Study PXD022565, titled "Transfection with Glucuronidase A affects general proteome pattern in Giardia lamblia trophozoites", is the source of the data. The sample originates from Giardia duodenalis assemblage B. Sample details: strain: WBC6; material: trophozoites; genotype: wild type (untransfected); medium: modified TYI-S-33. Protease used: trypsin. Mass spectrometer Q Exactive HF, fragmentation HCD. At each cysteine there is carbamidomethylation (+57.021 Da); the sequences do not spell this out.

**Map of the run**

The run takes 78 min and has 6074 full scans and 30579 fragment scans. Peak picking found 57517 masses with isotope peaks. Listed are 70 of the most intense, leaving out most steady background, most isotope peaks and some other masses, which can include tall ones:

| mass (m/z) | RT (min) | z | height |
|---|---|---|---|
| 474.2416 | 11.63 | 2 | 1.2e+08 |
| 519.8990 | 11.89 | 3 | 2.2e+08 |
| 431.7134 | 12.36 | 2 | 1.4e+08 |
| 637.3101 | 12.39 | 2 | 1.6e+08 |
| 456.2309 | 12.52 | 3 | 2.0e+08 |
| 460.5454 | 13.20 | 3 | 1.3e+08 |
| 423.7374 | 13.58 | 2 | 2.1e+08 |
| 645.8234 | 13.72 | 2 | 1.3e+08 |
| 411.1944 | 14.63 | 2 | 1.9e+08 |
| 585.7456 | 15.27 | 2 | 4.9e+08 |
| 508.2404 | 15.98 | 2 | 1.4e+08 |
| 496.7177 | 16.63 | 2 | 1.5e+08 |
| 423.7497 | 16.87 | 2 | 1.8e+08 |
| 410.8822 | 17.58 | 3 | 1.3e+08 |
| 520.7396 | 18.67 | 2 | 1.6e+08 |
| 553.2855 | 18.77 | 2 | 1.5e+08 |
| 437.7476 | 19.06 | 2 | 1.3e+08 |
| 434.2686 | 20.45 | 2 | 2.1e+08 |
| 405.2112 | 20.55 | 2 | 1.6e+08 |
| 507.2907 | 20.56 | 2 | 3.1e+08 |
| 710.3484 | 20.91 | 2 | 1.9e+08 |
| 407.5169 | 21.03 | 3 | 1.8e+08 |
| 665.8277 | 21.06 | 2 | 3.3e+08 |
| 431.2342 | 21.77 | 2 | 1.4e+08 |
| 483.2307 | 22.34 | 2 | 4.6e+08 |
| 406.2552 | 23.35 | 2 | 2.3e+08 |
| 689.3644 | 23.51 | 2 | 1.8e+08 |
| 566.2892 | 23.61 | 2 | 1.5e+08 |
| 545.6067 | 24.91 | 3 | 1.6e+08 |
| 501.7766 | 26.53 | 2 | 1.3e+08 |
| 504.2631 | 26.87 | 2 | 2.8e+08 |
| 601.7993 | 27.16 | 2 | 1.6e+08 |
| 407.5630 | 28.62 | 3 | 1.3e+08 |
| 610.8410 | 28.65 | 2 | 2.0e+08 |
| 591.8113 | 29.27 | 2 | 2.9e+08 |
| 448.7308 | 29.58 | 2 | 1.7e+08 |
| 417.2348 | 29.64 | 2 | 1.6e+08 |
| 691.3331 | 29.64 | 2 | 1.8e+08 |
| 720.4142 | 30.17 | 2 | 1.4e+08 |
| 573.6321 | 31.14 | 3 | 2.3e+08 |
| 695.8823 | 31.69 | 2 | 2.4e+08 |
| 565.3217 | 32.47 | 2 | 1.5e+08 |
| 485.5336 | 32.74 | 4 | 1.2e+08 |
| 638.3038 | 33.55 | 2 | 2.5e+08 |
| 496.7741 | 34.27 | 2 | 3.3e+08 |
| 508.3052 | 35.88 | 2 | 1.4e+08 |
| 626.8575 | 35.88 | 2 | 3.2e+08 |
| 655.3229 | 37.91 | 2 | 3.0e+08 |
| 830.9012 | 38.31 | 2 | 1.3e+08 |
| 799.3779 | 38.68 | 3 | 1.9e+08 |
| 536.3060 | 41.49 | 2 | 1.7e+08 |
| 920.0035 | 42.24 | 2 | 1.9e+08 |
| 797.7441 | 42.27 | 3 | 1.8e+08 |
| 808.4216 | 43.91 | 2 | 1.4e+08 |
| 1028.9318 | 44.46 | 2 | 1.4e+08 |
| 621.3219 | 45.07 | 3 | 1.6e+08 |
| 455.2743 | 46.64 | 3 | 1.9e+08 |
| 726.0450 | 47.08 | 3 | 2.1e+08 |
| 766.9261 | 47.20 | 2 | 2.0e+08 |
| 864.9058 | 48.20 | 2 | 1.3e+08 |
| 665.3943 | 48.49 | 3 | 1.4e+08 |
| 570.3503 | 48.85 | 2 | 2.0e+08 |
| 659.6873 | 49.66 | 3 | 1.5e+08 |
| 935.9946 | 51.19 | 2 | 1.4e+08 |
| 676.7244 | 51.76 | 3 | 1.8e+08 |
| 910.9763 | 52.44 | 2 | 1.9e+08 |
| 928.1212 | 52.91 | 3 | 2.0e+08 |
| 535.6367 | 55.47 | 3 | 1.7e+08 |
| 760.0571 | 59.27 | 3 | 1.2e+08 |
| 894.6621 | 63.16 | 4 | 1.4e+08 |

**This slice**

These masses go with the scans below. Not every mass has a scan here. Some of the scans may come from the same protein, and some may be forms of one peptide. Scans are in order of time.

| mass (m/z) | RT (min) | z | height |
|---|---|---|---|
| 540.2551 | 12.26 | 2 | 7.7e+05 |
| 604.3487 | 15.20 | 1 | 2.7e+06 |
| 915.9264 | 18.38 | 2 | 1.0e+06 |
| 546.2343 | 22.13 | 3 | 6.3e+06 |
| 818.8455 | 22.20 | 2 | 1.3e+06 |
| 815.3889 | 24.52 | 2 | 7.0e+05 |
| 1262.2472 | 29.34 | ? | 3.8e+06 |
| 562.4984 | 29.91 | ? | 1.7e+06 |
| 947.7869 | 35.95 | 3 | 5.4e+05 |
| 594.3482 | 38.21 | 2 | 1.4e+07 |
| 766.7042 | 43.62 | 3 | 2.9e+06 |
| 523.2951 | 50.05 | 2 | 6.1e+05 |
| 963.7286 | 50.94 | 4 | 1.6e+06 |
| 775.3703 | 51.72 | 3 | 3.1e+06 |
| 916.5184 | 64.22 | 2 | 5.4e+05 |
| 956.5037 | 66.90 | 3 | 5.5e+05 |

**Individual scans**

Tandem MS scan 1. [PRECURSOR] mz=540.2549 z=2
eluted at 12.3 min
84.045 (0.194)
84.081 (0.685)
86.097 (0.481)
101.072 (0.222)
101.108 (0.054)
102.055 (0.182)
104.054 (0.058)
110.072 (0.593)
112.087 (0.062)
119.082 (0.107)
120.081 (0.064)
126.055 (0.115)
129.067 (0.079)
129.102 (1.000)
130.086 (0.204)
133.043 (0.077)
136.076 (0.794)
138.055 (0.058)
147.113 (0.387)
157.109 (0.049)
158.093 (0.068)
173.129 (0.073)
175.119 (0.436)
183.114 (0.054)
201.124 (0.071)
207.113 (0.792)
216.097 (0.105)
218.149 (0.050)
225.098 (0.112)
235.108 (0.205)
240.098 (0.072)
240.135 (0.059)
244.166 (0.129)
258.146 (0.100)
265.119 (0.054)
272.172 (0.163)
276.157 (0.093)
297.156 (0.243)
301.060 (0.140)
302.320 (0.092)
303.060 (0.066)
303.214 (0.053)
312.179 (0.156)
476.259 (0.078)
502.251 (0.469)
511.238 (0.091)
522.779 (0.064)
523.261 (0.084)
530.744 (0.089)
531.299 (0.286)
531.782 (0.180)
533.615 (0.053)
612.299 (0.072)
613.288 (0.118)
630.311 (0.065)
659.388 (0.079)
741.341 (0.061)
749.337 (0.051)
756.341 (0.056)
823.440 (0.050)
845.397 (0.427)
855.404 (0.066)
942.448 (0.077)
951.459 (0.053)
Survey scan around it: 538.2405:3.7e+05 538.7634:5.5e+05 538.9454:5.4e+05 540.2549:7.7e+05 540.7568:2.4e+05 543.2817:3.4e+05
Marked peaks: 147.11: y1, 276.16: y2, 502.25: y4, 630.31: y5, 845.40: y7, 235.11: b2, 129.10: y1-H2O, 130.09: y1-NH3, 258.15: y2-H2O, 612.30: y5-H2O, 613.29: y5-NH3, 741.34: y6-NH3, 207.11: a2, 84.05: Imm-E-H2O, 84.08: Imm-K-NH3, 101.07: Imm-Q, 101.11: Imm-K, 102.06: Imm-E, 136.08: Imm-Y
ID: AYSQQPEEK
Probability correct: 99%

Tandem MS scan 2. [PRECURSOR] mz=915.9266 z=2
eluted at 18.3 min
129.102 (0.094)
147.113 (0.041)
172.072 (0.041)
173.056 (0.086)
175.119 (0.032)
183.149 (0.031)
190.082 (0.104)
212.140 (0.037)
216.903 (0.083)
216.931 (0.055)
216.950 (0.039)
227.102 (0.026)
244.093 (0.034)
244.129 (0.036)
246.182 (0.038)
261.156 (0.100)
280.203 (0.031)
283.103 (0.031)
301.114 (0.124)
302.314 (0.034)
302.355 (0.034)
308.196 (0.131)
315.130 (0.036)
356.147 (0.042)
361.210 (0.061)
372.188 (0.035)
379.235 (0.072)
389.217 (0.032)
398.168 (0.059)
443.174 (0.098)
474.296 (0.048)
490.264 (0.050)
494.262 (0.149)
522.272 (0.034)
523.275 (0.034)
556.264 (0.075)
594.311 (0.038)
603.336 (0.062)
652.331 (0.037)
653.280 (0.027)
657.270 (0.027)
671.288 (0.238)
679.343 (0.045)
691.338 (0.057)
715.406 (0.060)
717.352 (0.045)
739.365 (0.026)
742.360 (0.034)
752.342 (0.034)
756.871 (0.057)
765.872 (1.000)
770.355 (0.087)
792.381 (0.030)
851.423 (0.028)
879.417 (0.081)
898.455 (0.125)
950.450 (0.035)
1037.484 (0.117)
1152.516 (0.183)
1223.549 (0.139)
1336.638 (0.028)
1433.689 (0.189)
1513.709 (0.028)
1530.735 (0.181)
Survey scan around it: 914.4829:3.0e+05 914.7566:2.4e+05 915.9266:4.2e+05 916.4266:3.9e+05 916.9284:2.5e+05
Marked peaks: 147.11: y1, 261.16: y2, 389.22: y3, 490.26: y4, 691.34: y6, 792.38: y7, 879.42: y8, 950.45: y9, 1037.48: y10, 1152.52: y11, 1223.55: y12, 1336.64: y13, 1433.69: y14, 717.35: y14++, 1530.74: y15, 765.87: y15++, 173.06: b2, 301.11: b3, 398.17: b4, 679.34: b7, 129.10: y1-H2O, 244.13: y2-NH3, 372.19: y3-NH3, 1513.71: y15-NH3, 756.87: y15-H2O++, 283.10: b3-H2O, 308.20: int PPL, 379.24: int PPLA, 494.26: int PPLAD
ID: DGQPPLADSASTSNTQNK
Probability correct: 99%

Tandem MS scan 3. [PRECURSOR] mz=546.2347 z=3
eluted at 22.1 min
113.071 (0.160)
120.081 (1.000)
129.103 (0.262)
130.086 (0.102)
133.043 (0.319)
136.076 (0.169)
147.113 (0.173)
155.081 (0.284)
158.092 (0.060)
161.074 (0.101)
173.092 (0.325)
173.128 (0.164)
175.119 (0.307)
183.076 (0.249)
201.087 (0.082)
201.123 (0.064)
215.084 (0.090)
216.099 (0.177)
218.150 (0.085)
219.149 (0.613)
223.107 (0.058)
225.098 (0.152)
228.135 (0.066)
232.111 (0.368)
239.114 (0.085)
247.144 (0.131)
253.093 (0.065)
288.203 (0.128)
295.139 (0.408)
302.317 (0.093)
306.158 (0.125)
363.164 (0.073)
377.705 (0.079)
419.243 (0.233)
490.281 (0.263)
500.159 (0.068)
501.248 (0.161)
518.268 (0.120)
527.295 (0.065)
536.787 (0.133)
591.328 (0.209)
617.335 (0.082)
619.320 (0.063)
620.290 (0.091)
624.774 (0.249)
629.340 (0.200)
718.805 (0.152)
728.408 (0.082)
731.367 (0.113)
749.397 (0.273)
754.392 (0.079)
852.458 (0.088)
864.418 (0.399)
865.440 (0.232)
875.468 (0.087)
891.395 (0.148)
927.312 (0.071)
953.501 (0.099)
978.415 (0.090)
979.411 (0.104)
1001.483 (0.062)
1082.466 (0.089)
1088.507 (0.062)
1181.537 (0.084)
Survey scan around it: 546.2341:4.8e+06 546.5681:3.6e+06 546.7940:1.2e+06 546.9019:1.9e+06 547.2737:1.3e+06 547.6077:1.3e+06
Marked peaks: 175.12: y1, 306.16: y2, 419.24: y3, 490.28: y4, 591.33: y5, 749.40: y7, 864.42: y8, 1001.48: y9, 501.25: y9++, 1088.51: y10, 624.77: y11++, 718.81: y13++, 201.09: b2, 158.09: y1-NH3, 183.08: b2-H2O, 927.31: b9-H2O, 173.09: a2, 500.16: int CSHD, 133.04: Imm-C(cam)
ID: EAGMCSHDGTTALMR
Probability correct: 99%

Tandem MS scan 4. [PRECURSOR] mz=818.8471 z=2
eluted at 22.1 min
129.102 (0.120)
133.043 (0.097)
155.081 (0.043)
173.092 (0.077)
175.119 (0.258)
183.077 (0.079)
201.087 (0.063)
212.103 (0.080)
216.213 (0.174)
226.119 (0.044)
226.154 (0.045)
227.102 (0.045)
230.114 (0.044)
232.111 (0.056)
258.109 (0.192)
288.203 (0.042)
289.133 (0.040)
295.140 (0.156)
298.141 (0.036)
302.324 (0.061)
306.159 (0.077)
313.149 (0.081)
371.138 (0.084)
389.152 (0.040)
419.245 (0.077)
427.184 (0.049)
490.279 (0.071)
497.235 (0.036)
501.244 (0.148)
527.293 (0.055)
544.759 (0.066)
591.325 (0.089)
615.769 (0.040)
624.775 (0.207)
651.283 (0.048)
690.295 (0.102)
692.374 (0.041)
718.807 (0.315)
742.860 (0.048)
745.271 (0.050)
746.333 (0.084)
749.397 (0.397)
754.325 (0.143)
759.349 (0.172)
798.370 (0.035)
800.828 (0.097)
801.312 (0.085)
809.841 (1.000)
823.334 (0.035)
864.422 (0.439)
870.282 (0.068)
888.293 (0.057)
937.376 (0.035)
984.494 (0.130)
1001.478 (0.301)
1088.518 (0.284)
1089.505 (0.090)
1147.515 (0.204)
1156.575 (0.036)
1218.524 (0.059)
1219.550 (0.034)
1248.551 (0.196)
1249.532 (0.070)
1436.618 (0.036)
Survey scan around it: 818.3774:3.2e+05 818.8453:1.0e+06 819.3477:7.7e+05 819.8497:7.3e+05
The same neutral mass as scan 3, in a different charge state and at about the same time. Shared peaks include scan 3's y5, y7, y8, y9, y9++, y10, y11++ and y13++.
Marked peaks: 175.12: y1, 306.16: y2, 419.25: y3, 490.28: y4, 591.33: y5, 692.37: y6, 749.40: y7, 864.42: y8, 1001.48: y9, 501.24: y9++, 1088.52: y10, 544.76: y10++, 1248.55: y11, 624.78: y11++, 690.30: y12++, 1436.62: y13, 718.81: y13++, 754.33: y14++, 201.09: b2, 258.11: b3, 389.15: b4, 888.29: b8, 289.13: y2-NH3, 615.77: y11-H2O++, 183.08: b2-H2O, 371.14: b4-H2O, 870.28: b8-H2O, 173.09: a2, 230.11: a3, 809.84: prec-H2O++, 133.04: Imm-C(cam)
ID: EAGMCSHDGTTALMR
Probability correct: 99%

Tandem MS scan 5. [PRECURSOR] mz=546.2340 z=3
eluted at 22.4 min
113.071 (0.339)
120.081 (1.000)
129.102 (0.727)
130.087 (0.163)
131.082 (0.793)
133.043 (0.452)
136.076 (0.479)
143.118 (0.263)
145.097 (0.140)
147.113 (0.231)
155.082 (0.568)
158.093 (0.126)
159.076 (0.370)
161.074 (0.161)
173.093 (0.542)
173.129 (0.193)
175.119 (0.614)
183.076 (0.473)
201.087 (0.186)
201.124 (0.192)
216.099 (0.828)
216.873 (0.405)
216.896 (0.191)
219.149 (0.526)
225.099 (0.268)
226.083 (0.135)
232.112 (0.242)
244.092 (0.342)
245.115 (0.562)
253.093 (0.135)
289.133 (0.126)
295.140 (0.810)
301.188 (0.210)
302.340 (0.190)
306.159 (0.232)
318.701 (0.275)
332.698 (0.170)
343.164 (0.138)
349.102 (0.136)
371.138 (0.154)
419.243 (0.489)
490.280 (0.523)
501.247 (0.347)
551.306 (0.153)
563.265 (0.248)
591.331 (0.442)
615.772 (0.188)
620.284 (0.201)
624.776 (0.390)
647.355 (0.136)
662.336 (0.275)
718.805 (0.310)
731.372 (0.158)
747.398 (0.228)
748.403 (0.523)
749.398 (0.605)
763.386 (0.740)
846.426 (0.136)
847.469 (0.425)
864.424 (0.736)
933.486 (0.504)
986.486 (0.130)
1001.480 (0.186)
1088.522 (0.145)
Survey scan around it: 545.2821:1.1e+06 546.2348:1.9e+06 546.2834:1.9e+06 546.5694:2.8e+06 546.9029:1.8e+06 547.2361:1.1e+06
The same neutral mass as scan 4, at another charge and at about the same time. Shared peaks include scan 4's y5, y7, y8, y9, y9++, y10, y11++ and y13++.
Marked peaks: 175.12: y1, 306.16: y2, 419.24: y3, 490.28: y4, 591.33: y5, 749.40: y7, 864.42: y8, 1001.48: y9, 501.25: y9++, 1088.52: y10, 624.78: y11++, 718.81: y13++, 201.09: b2, 158.09: y1-NH3, 289.13: y2-NH3, 615.77: y11-H2O++, 183.08: b2-H2O, 371.14: b4-H2O, 173.09: a2, 349.10: int GMC, 133.04: Imm-C(cam)
ID: EAGMCSHDGTTALMR
Probability correct: 99%

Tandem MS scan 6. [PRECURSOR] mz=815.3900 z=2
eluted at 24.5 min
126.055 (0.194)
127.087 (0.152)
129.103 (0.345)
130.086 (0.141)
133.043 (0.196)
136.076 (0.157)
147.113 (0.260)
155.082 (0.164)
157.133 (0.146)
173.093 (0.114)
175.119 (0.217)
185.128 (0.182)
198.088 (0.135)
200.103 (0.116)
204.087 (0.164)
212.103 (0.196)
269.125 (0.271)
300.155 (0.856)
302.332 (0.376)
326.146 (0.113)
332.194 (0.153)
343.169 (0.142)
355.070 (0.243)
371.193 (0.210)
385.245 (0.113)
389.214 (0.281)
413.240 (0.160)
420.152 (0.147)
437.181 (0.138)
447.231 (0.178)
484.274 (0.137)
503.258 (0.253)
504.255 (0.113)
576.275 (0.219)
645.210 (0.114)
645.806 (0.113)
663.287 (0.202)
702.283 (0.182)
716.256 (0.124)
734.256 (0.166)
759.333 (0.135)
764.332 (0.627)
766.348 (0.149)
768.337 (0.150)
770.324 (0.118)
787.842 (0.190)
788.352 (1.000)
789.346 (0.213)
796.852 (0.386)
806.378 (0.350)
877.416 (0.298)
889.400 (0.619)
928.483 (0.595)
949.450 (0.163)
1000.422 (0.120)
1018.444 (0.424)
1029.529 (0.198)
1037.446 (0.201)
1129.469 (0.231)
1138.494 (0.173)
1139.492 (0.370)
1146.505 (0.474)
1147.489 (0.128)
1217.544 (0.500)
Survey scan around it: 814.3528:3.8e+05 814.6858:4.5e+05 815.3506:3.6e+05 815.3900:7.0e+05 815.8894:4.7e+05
Marked peaks: 175.12: y1, 447.23: y4, 576.28: y5, 788.35: y7, 889.40: y8, 1018.44: y9, 1146.51: y10, 1217.54: y11, 185.13: b2, 300.16: b3, 413.24: b4, 484.27: b5, 343.17: y3-NH3, 1129.47: y10-NH3, 157.13: a2, 385.25: a4, 806.38: prec-H2O++, 371.19: int ADLA
ID: LADLAQETPDESQGR
Probability correct: 99%

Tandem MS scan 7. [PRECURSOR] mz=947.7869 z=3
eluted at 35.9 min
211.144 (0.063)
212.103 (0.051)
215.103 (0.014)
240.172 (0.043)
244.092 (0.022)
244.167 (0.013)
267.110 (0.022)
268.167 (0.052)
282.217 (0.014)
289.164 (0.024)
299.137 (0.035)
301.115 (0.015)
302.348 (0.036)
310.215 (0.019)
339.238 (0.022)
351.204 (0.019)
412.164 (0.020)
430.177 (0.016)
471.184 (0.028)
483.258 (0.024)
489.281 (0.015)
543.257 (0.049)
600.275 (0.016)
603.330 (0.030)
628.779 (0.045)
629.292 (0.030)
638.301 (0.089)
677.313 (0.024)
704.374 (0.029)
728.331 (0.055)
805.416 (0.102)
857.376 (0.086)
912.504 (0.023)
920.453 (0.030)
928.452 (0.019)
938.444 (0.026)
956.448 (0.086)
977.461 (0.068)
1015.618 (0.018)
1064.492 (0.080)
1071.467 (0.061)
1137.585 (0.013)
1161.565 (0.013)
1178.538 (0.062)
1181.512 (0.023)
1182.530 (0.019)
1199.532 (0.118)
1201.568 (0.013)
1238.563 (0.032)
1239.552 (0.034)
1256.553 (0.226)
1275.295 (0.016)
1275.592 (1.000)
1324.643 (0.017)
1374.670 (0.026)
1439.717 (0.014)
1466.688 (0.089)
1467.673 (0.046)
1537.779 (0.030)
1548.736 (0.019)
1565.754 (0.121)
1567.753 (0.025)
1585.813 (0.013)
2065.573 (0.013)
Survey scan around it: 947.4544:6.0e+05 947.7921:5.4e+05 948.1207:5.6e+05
Marked peaks: 289.16: y2, 489.28: y4, 603.33: y5, 704.37: y6, 805.42: y7, 920.45: y8, 977.46: y9, 1064.49: y10, 1178.54: y11, 1275.59: y12, 638.30: y12++, 1374.67: y13, 267.11: b2, 430.18: b3, 543.26: b4, 600.28: b5, 728.33: b6, 857.38: b7, 956.45: b8, 1071.47: b9, 1199.53: b10, 1256.55: b11, 628.78: b11++, 677.31: b12++, 1466.69: b13, 1565.75: b14, 629.29: y12-H2O++, 1567.75: y15-NH3, 412.16: b3-H2O, 938.44: b8-H2O, 1181.51: b10-H2O, 1238.56: b11-H2O, 1239.55: b11-NH3, 1548.74: b14-NH3, 928.45: a8, 211.14: int PL, 212.10: int PN, 215.10: int VD, 244.09: int DQ, 268.17: int GPL, 299.14: int PNS, 301.12: int DQG, 310.22: int PLV, 471.18: int PNSGD
ID: HEYLGQEVDQGPLVPNSGDTTNSLNR selected as M+1
Probability correct: 99%

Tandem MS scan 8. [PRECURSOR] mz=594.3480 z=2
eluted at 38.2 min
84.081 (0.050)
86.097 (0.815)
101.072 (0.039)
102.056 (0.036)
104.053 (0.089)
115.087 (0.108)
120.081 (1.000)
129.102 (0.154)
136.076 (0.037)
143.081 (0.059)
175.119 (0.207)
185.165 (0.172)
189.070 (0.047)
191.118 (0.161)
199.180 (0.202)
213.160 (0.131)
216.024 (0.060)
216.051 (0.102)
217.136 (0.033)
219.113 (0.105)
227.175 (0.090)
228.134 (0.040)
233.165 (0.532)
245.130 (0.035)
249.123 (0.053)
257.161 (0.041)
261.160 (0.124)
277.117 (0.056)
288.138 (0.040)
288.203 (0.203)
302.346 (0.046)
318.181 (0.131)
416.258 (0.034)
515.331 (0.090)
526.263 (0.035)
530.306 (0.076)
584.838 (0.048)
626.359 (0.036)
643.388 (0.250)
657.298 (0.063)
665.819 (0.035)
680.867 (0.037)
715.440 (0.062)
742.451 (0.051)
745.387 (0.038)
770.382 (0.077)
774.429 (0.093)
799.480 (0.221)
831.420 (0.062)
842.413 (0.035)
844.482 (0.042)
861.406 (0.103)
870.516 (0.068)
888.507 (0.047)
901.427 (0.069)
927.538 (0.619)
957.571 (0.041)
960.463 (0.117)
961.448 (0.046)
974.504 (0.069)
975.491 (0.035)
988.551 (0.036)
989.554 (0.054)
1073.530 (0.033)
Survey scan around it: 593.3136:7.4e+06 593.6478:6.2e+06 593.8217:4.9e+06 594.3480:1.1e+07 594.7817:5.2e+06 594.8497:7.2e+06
Marked peaks: 175.12: y1, 288.20: y2, 515.33: y4, 643.39: y5, 742.45: y6, 799.48: y7, 870.52: y8, 927.54: y9, 261.16: b2, 318.18: b3, 626.36: y5-NH3, 233.17: a2, 185.17: int VL-CO, 213.16: int VL, 228.13: int VQ, 86.10: Imm-L/I, 101.07: Imm-Q, 120.08: Imm-F
ID: FLGAGVQQVLR
Probability correct: 99%
Likely co-fragmented peptide: MGVMLMSTYR, charge 2, m/z 594.78; its peaks: 189.07: b2, 288.14: b3, 526.26: y4, 657.30: y5, 770.38: y6, 901.43: y7

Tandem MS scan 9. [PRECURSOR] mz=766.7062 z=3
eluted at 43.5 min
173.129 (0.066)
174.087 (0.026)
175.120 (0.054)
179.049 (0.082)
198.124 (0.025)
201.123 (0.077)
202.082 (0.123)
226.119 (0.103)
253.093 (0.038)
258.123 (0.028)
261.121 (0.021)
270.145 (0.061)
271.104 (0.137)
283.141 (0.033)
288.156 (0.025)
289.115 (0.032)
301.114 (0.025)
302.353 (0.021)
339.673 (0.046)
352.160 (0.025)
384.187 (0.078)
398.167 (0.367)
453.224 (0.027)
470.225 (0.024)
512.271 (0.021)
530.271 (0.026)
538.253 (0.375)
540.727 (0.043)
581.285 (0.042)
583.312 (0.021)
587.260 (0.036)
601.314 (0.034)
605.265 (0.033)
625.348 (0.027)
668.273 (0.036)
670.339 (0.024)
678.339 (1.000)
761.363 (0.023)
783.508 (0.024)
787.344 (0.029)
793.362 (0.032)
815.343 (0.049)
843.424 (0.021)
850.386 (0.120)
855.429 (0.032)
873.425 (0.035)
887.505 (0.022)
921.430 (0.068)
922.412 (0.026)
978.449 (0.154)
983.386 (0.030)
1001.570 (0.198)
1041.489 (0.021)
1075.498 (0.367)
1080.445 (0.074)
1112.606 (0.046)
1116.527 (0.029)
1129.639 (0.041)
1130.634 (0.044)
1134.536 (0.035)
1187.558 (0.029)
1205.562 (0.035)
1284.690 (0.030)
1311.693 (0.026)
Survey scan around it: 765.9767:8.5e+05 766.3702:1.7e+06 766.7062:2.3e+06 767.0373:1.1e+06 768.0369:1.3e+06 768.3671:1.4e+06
Marked peaks: no ion series assigned
ID: unassigned

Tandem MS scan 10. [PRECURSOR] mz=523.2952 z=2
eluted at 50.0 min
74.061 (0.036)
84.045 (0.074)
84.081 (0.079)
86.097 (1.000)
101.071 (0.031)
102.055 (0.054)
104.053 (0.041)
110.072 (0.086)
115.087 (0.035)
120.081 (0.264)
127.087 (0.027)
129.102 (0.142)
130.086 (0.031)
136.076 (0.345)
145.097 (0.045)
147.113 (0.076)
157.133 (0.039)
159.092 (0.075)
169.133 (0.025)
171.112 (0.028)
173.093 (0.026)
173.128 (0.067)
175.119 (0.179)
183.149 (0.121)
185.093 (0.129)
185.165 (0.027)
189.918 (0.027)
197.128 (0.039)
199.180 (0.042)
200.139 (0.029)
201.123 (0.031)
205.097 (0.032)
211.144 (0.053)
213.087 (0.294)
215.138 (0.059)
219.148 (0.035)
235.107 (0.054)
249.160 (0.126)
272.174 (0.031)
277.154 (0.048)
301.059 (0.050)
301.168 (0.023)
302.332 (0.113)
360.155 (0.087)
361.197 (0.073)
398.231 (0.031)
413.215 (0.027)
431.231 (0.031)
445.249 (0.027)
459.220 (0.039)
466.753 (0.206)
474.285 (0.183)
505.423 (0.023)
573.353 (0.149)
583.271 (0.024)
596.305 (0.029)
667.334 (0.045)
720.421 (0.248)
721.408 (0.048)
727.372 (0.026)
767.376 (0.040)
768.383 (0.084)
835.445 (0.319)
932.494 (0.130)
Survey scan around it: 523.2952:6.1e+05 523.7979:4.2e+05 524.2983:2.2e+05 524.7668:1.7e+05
Marked peaks: 175.12: y1, 361.20: y2, 474.29: y3, 573.35: y4, 720.42: y5, 835.45: y6, 932.49: y7, 466.75: y7++, 211.14: b2, 183.15: a2, 185.09: int PD-CO, 213.09: int PD, 360.16: int PDF, 86.10: Imm-L/I, 120.08: Imm-F, 159.09: Imm-W
ID: LPDFVLWR
Probability correct: 99%

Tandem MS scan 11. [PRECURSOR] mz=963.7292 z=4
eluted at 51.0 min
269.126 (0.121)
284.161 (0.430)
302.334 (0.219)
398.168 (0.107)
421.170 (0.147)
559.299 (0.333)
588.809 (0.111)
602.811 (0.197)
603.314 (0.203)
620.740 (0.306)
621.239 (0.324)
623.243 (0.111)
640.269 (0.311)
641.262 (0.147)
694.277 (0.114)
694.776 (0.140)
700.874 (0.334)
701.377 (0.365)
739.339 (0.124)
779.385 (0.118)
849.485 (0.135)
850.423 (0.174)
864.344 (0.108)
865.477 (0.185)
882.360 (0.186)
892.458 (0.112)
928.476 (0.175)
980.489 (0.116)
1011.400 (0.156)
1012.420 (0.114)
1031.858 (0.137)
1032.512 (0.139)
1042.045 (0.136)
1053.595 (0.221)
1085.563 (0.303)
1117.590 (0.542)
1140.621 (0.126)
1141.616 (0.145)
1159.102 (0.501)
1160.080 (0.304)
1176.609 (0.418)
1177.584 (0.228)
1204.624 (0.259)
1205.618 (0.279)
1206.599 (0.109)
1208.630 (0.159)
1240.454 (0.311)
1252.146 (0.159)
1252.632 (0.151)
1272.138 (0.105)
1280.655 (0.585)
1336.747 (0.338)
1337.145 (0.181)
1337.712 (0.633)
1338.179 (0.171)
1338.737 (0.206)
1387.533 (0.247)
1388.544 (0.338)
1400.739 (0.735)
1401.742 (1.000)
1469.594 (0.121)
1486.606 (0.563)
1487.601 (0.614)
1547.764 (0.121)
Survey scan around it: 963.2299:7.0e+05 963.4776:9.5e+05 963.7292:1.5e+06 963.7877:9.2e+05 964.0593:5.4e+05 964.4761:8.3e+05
Marked peaks: 865.48: y9, 980.49: y10, 1176.61: y12, 588.81: y12++, 928.48: y19++, 1042.05: y21++, 1085.56: y22++, 1159.10: y23++, 1208.63: y24++, 1252.15: y25++, 1280.66: y26++, 1031.86: y31+++, 1272.14: y26-NH3++, 398.17: b4-H2O, 640.27: b7-H2O, 641.26: b7-NH3, 739.34: b8-H2O, 421.17: int SDFA
ID: EGTQGNAVSDFALGSVFSNLTGHQAGKPVDATASTSSLK selected as M+2
Probability correct: 90%

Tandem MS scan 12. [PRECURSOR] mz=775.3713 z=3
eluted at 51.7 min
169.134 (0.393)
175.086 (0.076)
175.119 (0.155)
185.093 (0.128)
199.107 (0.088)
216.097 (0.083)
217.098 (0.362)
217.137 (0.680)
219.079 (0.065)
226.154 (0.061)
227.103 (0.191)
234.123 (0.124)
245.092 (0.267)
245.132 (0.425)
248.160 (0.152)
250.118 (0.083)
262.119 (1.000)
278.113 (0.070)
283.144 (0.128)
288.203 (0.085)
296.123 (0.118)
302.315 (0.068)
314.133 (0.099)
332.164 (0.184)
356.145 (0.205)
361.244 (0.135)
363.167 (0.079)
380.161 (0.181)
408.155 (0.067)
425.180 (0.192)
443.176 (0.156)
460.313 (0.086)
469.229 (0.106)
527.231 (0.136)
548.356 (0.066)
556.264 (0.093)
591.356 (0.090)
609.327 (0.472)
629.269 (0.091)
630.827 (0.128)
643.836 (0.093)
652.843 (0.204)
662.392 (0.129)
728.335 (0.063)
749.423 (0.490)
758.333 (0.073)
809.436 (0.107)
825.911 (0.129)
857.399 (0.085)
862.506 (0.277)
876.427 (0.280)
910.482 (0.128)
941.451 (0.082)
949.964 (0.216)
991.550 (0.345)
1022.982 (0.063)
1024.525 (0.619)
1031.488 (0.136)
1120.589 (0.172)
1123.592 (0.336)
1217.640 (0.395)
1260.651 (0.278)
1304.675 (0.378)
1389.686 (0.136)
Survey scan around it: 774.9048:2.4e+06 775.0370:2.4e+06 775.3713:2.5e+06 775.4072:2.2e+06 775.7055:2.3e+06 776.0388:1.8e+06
Marked peaks: 175.12: y1, 288.20: y2, 548.36: y4, 809.44: y6, 910.48: y7, 1024.53: y8, 1123.59: y9, 1260.65: y10, 630.83: y10++, 1389.69: y11, 825.91: y13++, 876.43: y14++, 949.96: y15++, 1031.49: y16++, 262.12: b2, 425.18: b3, 941.45: y15-NH3++, 1022.98: y16-NH3++, 245.09: b2-NH3, 408.16: b3-NH3, 234.12: a2, 363.17: int FTN
ID: FNYFTNFEHVNTCTFILR selected as M+1
Probability correct: 99%

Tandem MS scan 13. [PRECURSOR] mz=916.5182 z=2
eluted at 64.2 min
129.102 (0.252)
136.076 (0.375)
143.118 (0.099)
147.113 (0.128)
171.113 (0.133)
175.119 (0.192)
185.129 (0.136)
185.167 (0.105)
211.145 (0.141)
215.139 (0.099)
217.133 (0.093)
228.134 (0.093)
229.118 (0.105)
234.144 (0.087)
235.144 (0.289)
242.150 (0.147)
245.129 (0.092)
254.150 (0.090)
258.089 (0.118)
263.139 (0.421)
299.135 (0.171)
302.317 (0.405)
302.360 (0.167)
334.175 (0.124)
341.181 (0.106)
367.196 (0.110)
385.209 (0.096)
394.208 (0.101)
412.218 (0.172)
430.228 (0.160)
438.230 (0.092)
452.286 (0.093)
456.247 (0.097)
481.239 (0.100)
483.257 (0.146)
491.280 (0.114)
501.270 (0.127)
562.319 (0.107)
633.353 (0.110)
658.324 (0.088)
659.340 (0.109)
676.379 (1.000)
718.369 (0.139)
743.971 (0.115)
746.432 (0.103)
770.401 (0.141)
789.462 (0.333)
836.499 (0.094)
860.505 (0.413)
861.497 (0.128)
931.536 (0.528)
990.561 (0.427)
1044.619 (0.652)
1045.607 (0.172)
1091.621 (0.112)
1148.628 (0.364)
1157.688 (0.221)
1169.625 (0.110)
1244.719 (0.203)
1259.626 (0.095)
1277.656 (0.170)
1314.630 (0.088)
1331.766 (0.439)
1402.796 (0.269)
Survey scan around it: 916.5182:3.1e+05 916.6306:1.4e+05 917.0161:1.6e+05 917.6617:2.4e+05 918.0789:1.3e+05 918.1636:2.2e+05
Marked peaks: 175.12: y1, 676.38: y5, 789.46: y6, 860.51: y7, 931.54: y8, 1044.62: y9, 1157.69: y10, 1244.72: y11, 1331.77: y12, 1402.80: y13, 430.23: b5, 501.27: b6, 299.14: b4-H2O, 412.22: b5-H2O, 483.26: b6-H2O, 770.40: b9-H2O, 185.13: int LA, 211.15: int IP, 215.14: int TL, 136.08: Imm-Y
ID: ASGTLASSILAAIPQYLR
Probability correct: 99%

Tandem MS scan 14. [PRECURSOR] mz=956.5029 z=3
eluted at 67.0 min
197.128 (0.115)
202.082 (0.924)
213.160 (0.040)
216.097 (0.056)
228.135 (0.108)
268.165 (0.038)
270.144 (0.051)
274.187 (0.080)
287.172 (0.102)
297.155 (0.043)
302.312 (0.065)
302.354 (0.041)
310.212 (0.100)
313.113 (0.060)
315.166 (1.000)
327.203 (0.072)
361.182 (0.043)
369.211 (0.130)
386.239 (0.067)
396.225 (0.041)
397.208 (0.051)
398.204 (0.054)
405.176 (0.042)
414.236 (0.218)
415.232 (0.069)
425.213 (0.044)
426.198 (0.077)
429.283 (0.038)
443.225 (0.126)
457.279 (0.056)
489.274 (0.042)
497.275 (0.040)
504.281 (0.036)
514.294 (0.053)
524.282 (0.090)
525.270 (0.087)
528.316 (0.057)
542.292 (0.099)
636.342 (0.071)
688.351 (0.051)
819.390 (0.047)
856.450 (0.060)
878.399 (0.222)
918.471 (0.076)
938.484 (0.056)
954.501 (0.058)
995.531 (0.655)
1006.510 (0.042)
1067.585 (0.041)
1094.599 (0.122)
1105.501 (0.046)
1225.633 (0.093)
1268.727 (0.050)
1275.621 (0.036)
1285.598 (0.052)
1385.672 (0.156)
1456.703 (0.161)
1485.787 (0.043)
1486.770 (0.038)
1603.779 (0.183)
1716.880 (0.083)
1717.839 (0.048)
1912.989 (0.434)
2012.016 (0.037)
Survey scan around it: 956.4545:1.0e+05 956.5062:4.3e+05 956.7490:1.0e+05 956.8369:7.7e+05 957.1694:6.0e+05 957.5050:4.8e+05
Marked peaks: 361.18: y3, 489.27: y4, 636.34: y5, 995.53: y8, 1094.60: y9, 1225.63: y10, 1385.67: y11, 1456.70: y12, 1603.78: y13, 1716.88: y14, 1912.99: y16, 2012.02: y17, 1006.51: y17++, 202.08: b2, 315.17: b3, 414.24: b4, 542.29: b5, 856.45: b8, 297.16: b3-H2O, 396.23: b4-H2O, 397.21: b4-NH3, 524.28: b5-H2O, 525.27: b5-NH3, 938.48: b9-NH3, 287.17: a3, 386.24: a4, 514.29: a5, 197.13: int VP, 213.16: int LV, 216.10: int QS, 228.14: int NL, 310.21: int LVP, 327.20: int NLV, 443.23: int QSNL, 457.28: int PVLF, 528.32: int PVLFA, 688.35: int PVLFAC
ID: SNLVQSNLVPVLFACMVPYVFKGER
Probability correct: 99%

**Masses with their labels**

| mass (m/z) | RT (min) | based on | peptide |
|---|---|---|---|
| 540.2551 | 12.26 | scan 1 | AYSQQPEEK |
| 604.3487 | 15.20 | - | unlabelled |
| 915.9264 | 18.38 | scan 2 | DGQPPLADSASTSNTQNK |
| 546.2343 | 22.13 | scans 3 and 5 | EAGMCSHDGTTALMR |
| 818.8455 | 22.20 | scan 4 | EAGMCSHDGTTALMR |
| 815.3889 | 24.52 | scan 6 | LADLAQETPDESQGR |
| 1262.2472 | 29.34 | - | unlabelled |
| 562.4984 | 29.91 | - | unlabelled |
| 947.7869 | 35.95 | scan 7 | HEYLGQEVDQGPLVPNSGDTTNSLNR selected as M+1 |
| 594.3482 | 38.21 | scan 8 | FLGAGVQQVLR |
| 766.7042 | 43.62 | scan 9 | unlabelled |
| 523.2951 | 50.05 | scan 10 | LPDFVLWR |
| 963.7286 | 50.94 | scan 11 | EGTQGNAVSDFALGSVFSNLTGHQAGKPVDATASTSSLK selected as M+2 |
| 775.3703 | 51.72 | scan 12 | FNYFTNFEHVNTCTFILR selected as M+1 |
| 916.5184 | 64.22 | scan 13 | ASGTLASSILAAIPQYLR |
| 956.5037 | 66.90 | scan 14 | SNLVQSNLVPVLFACMVPYVFKGER |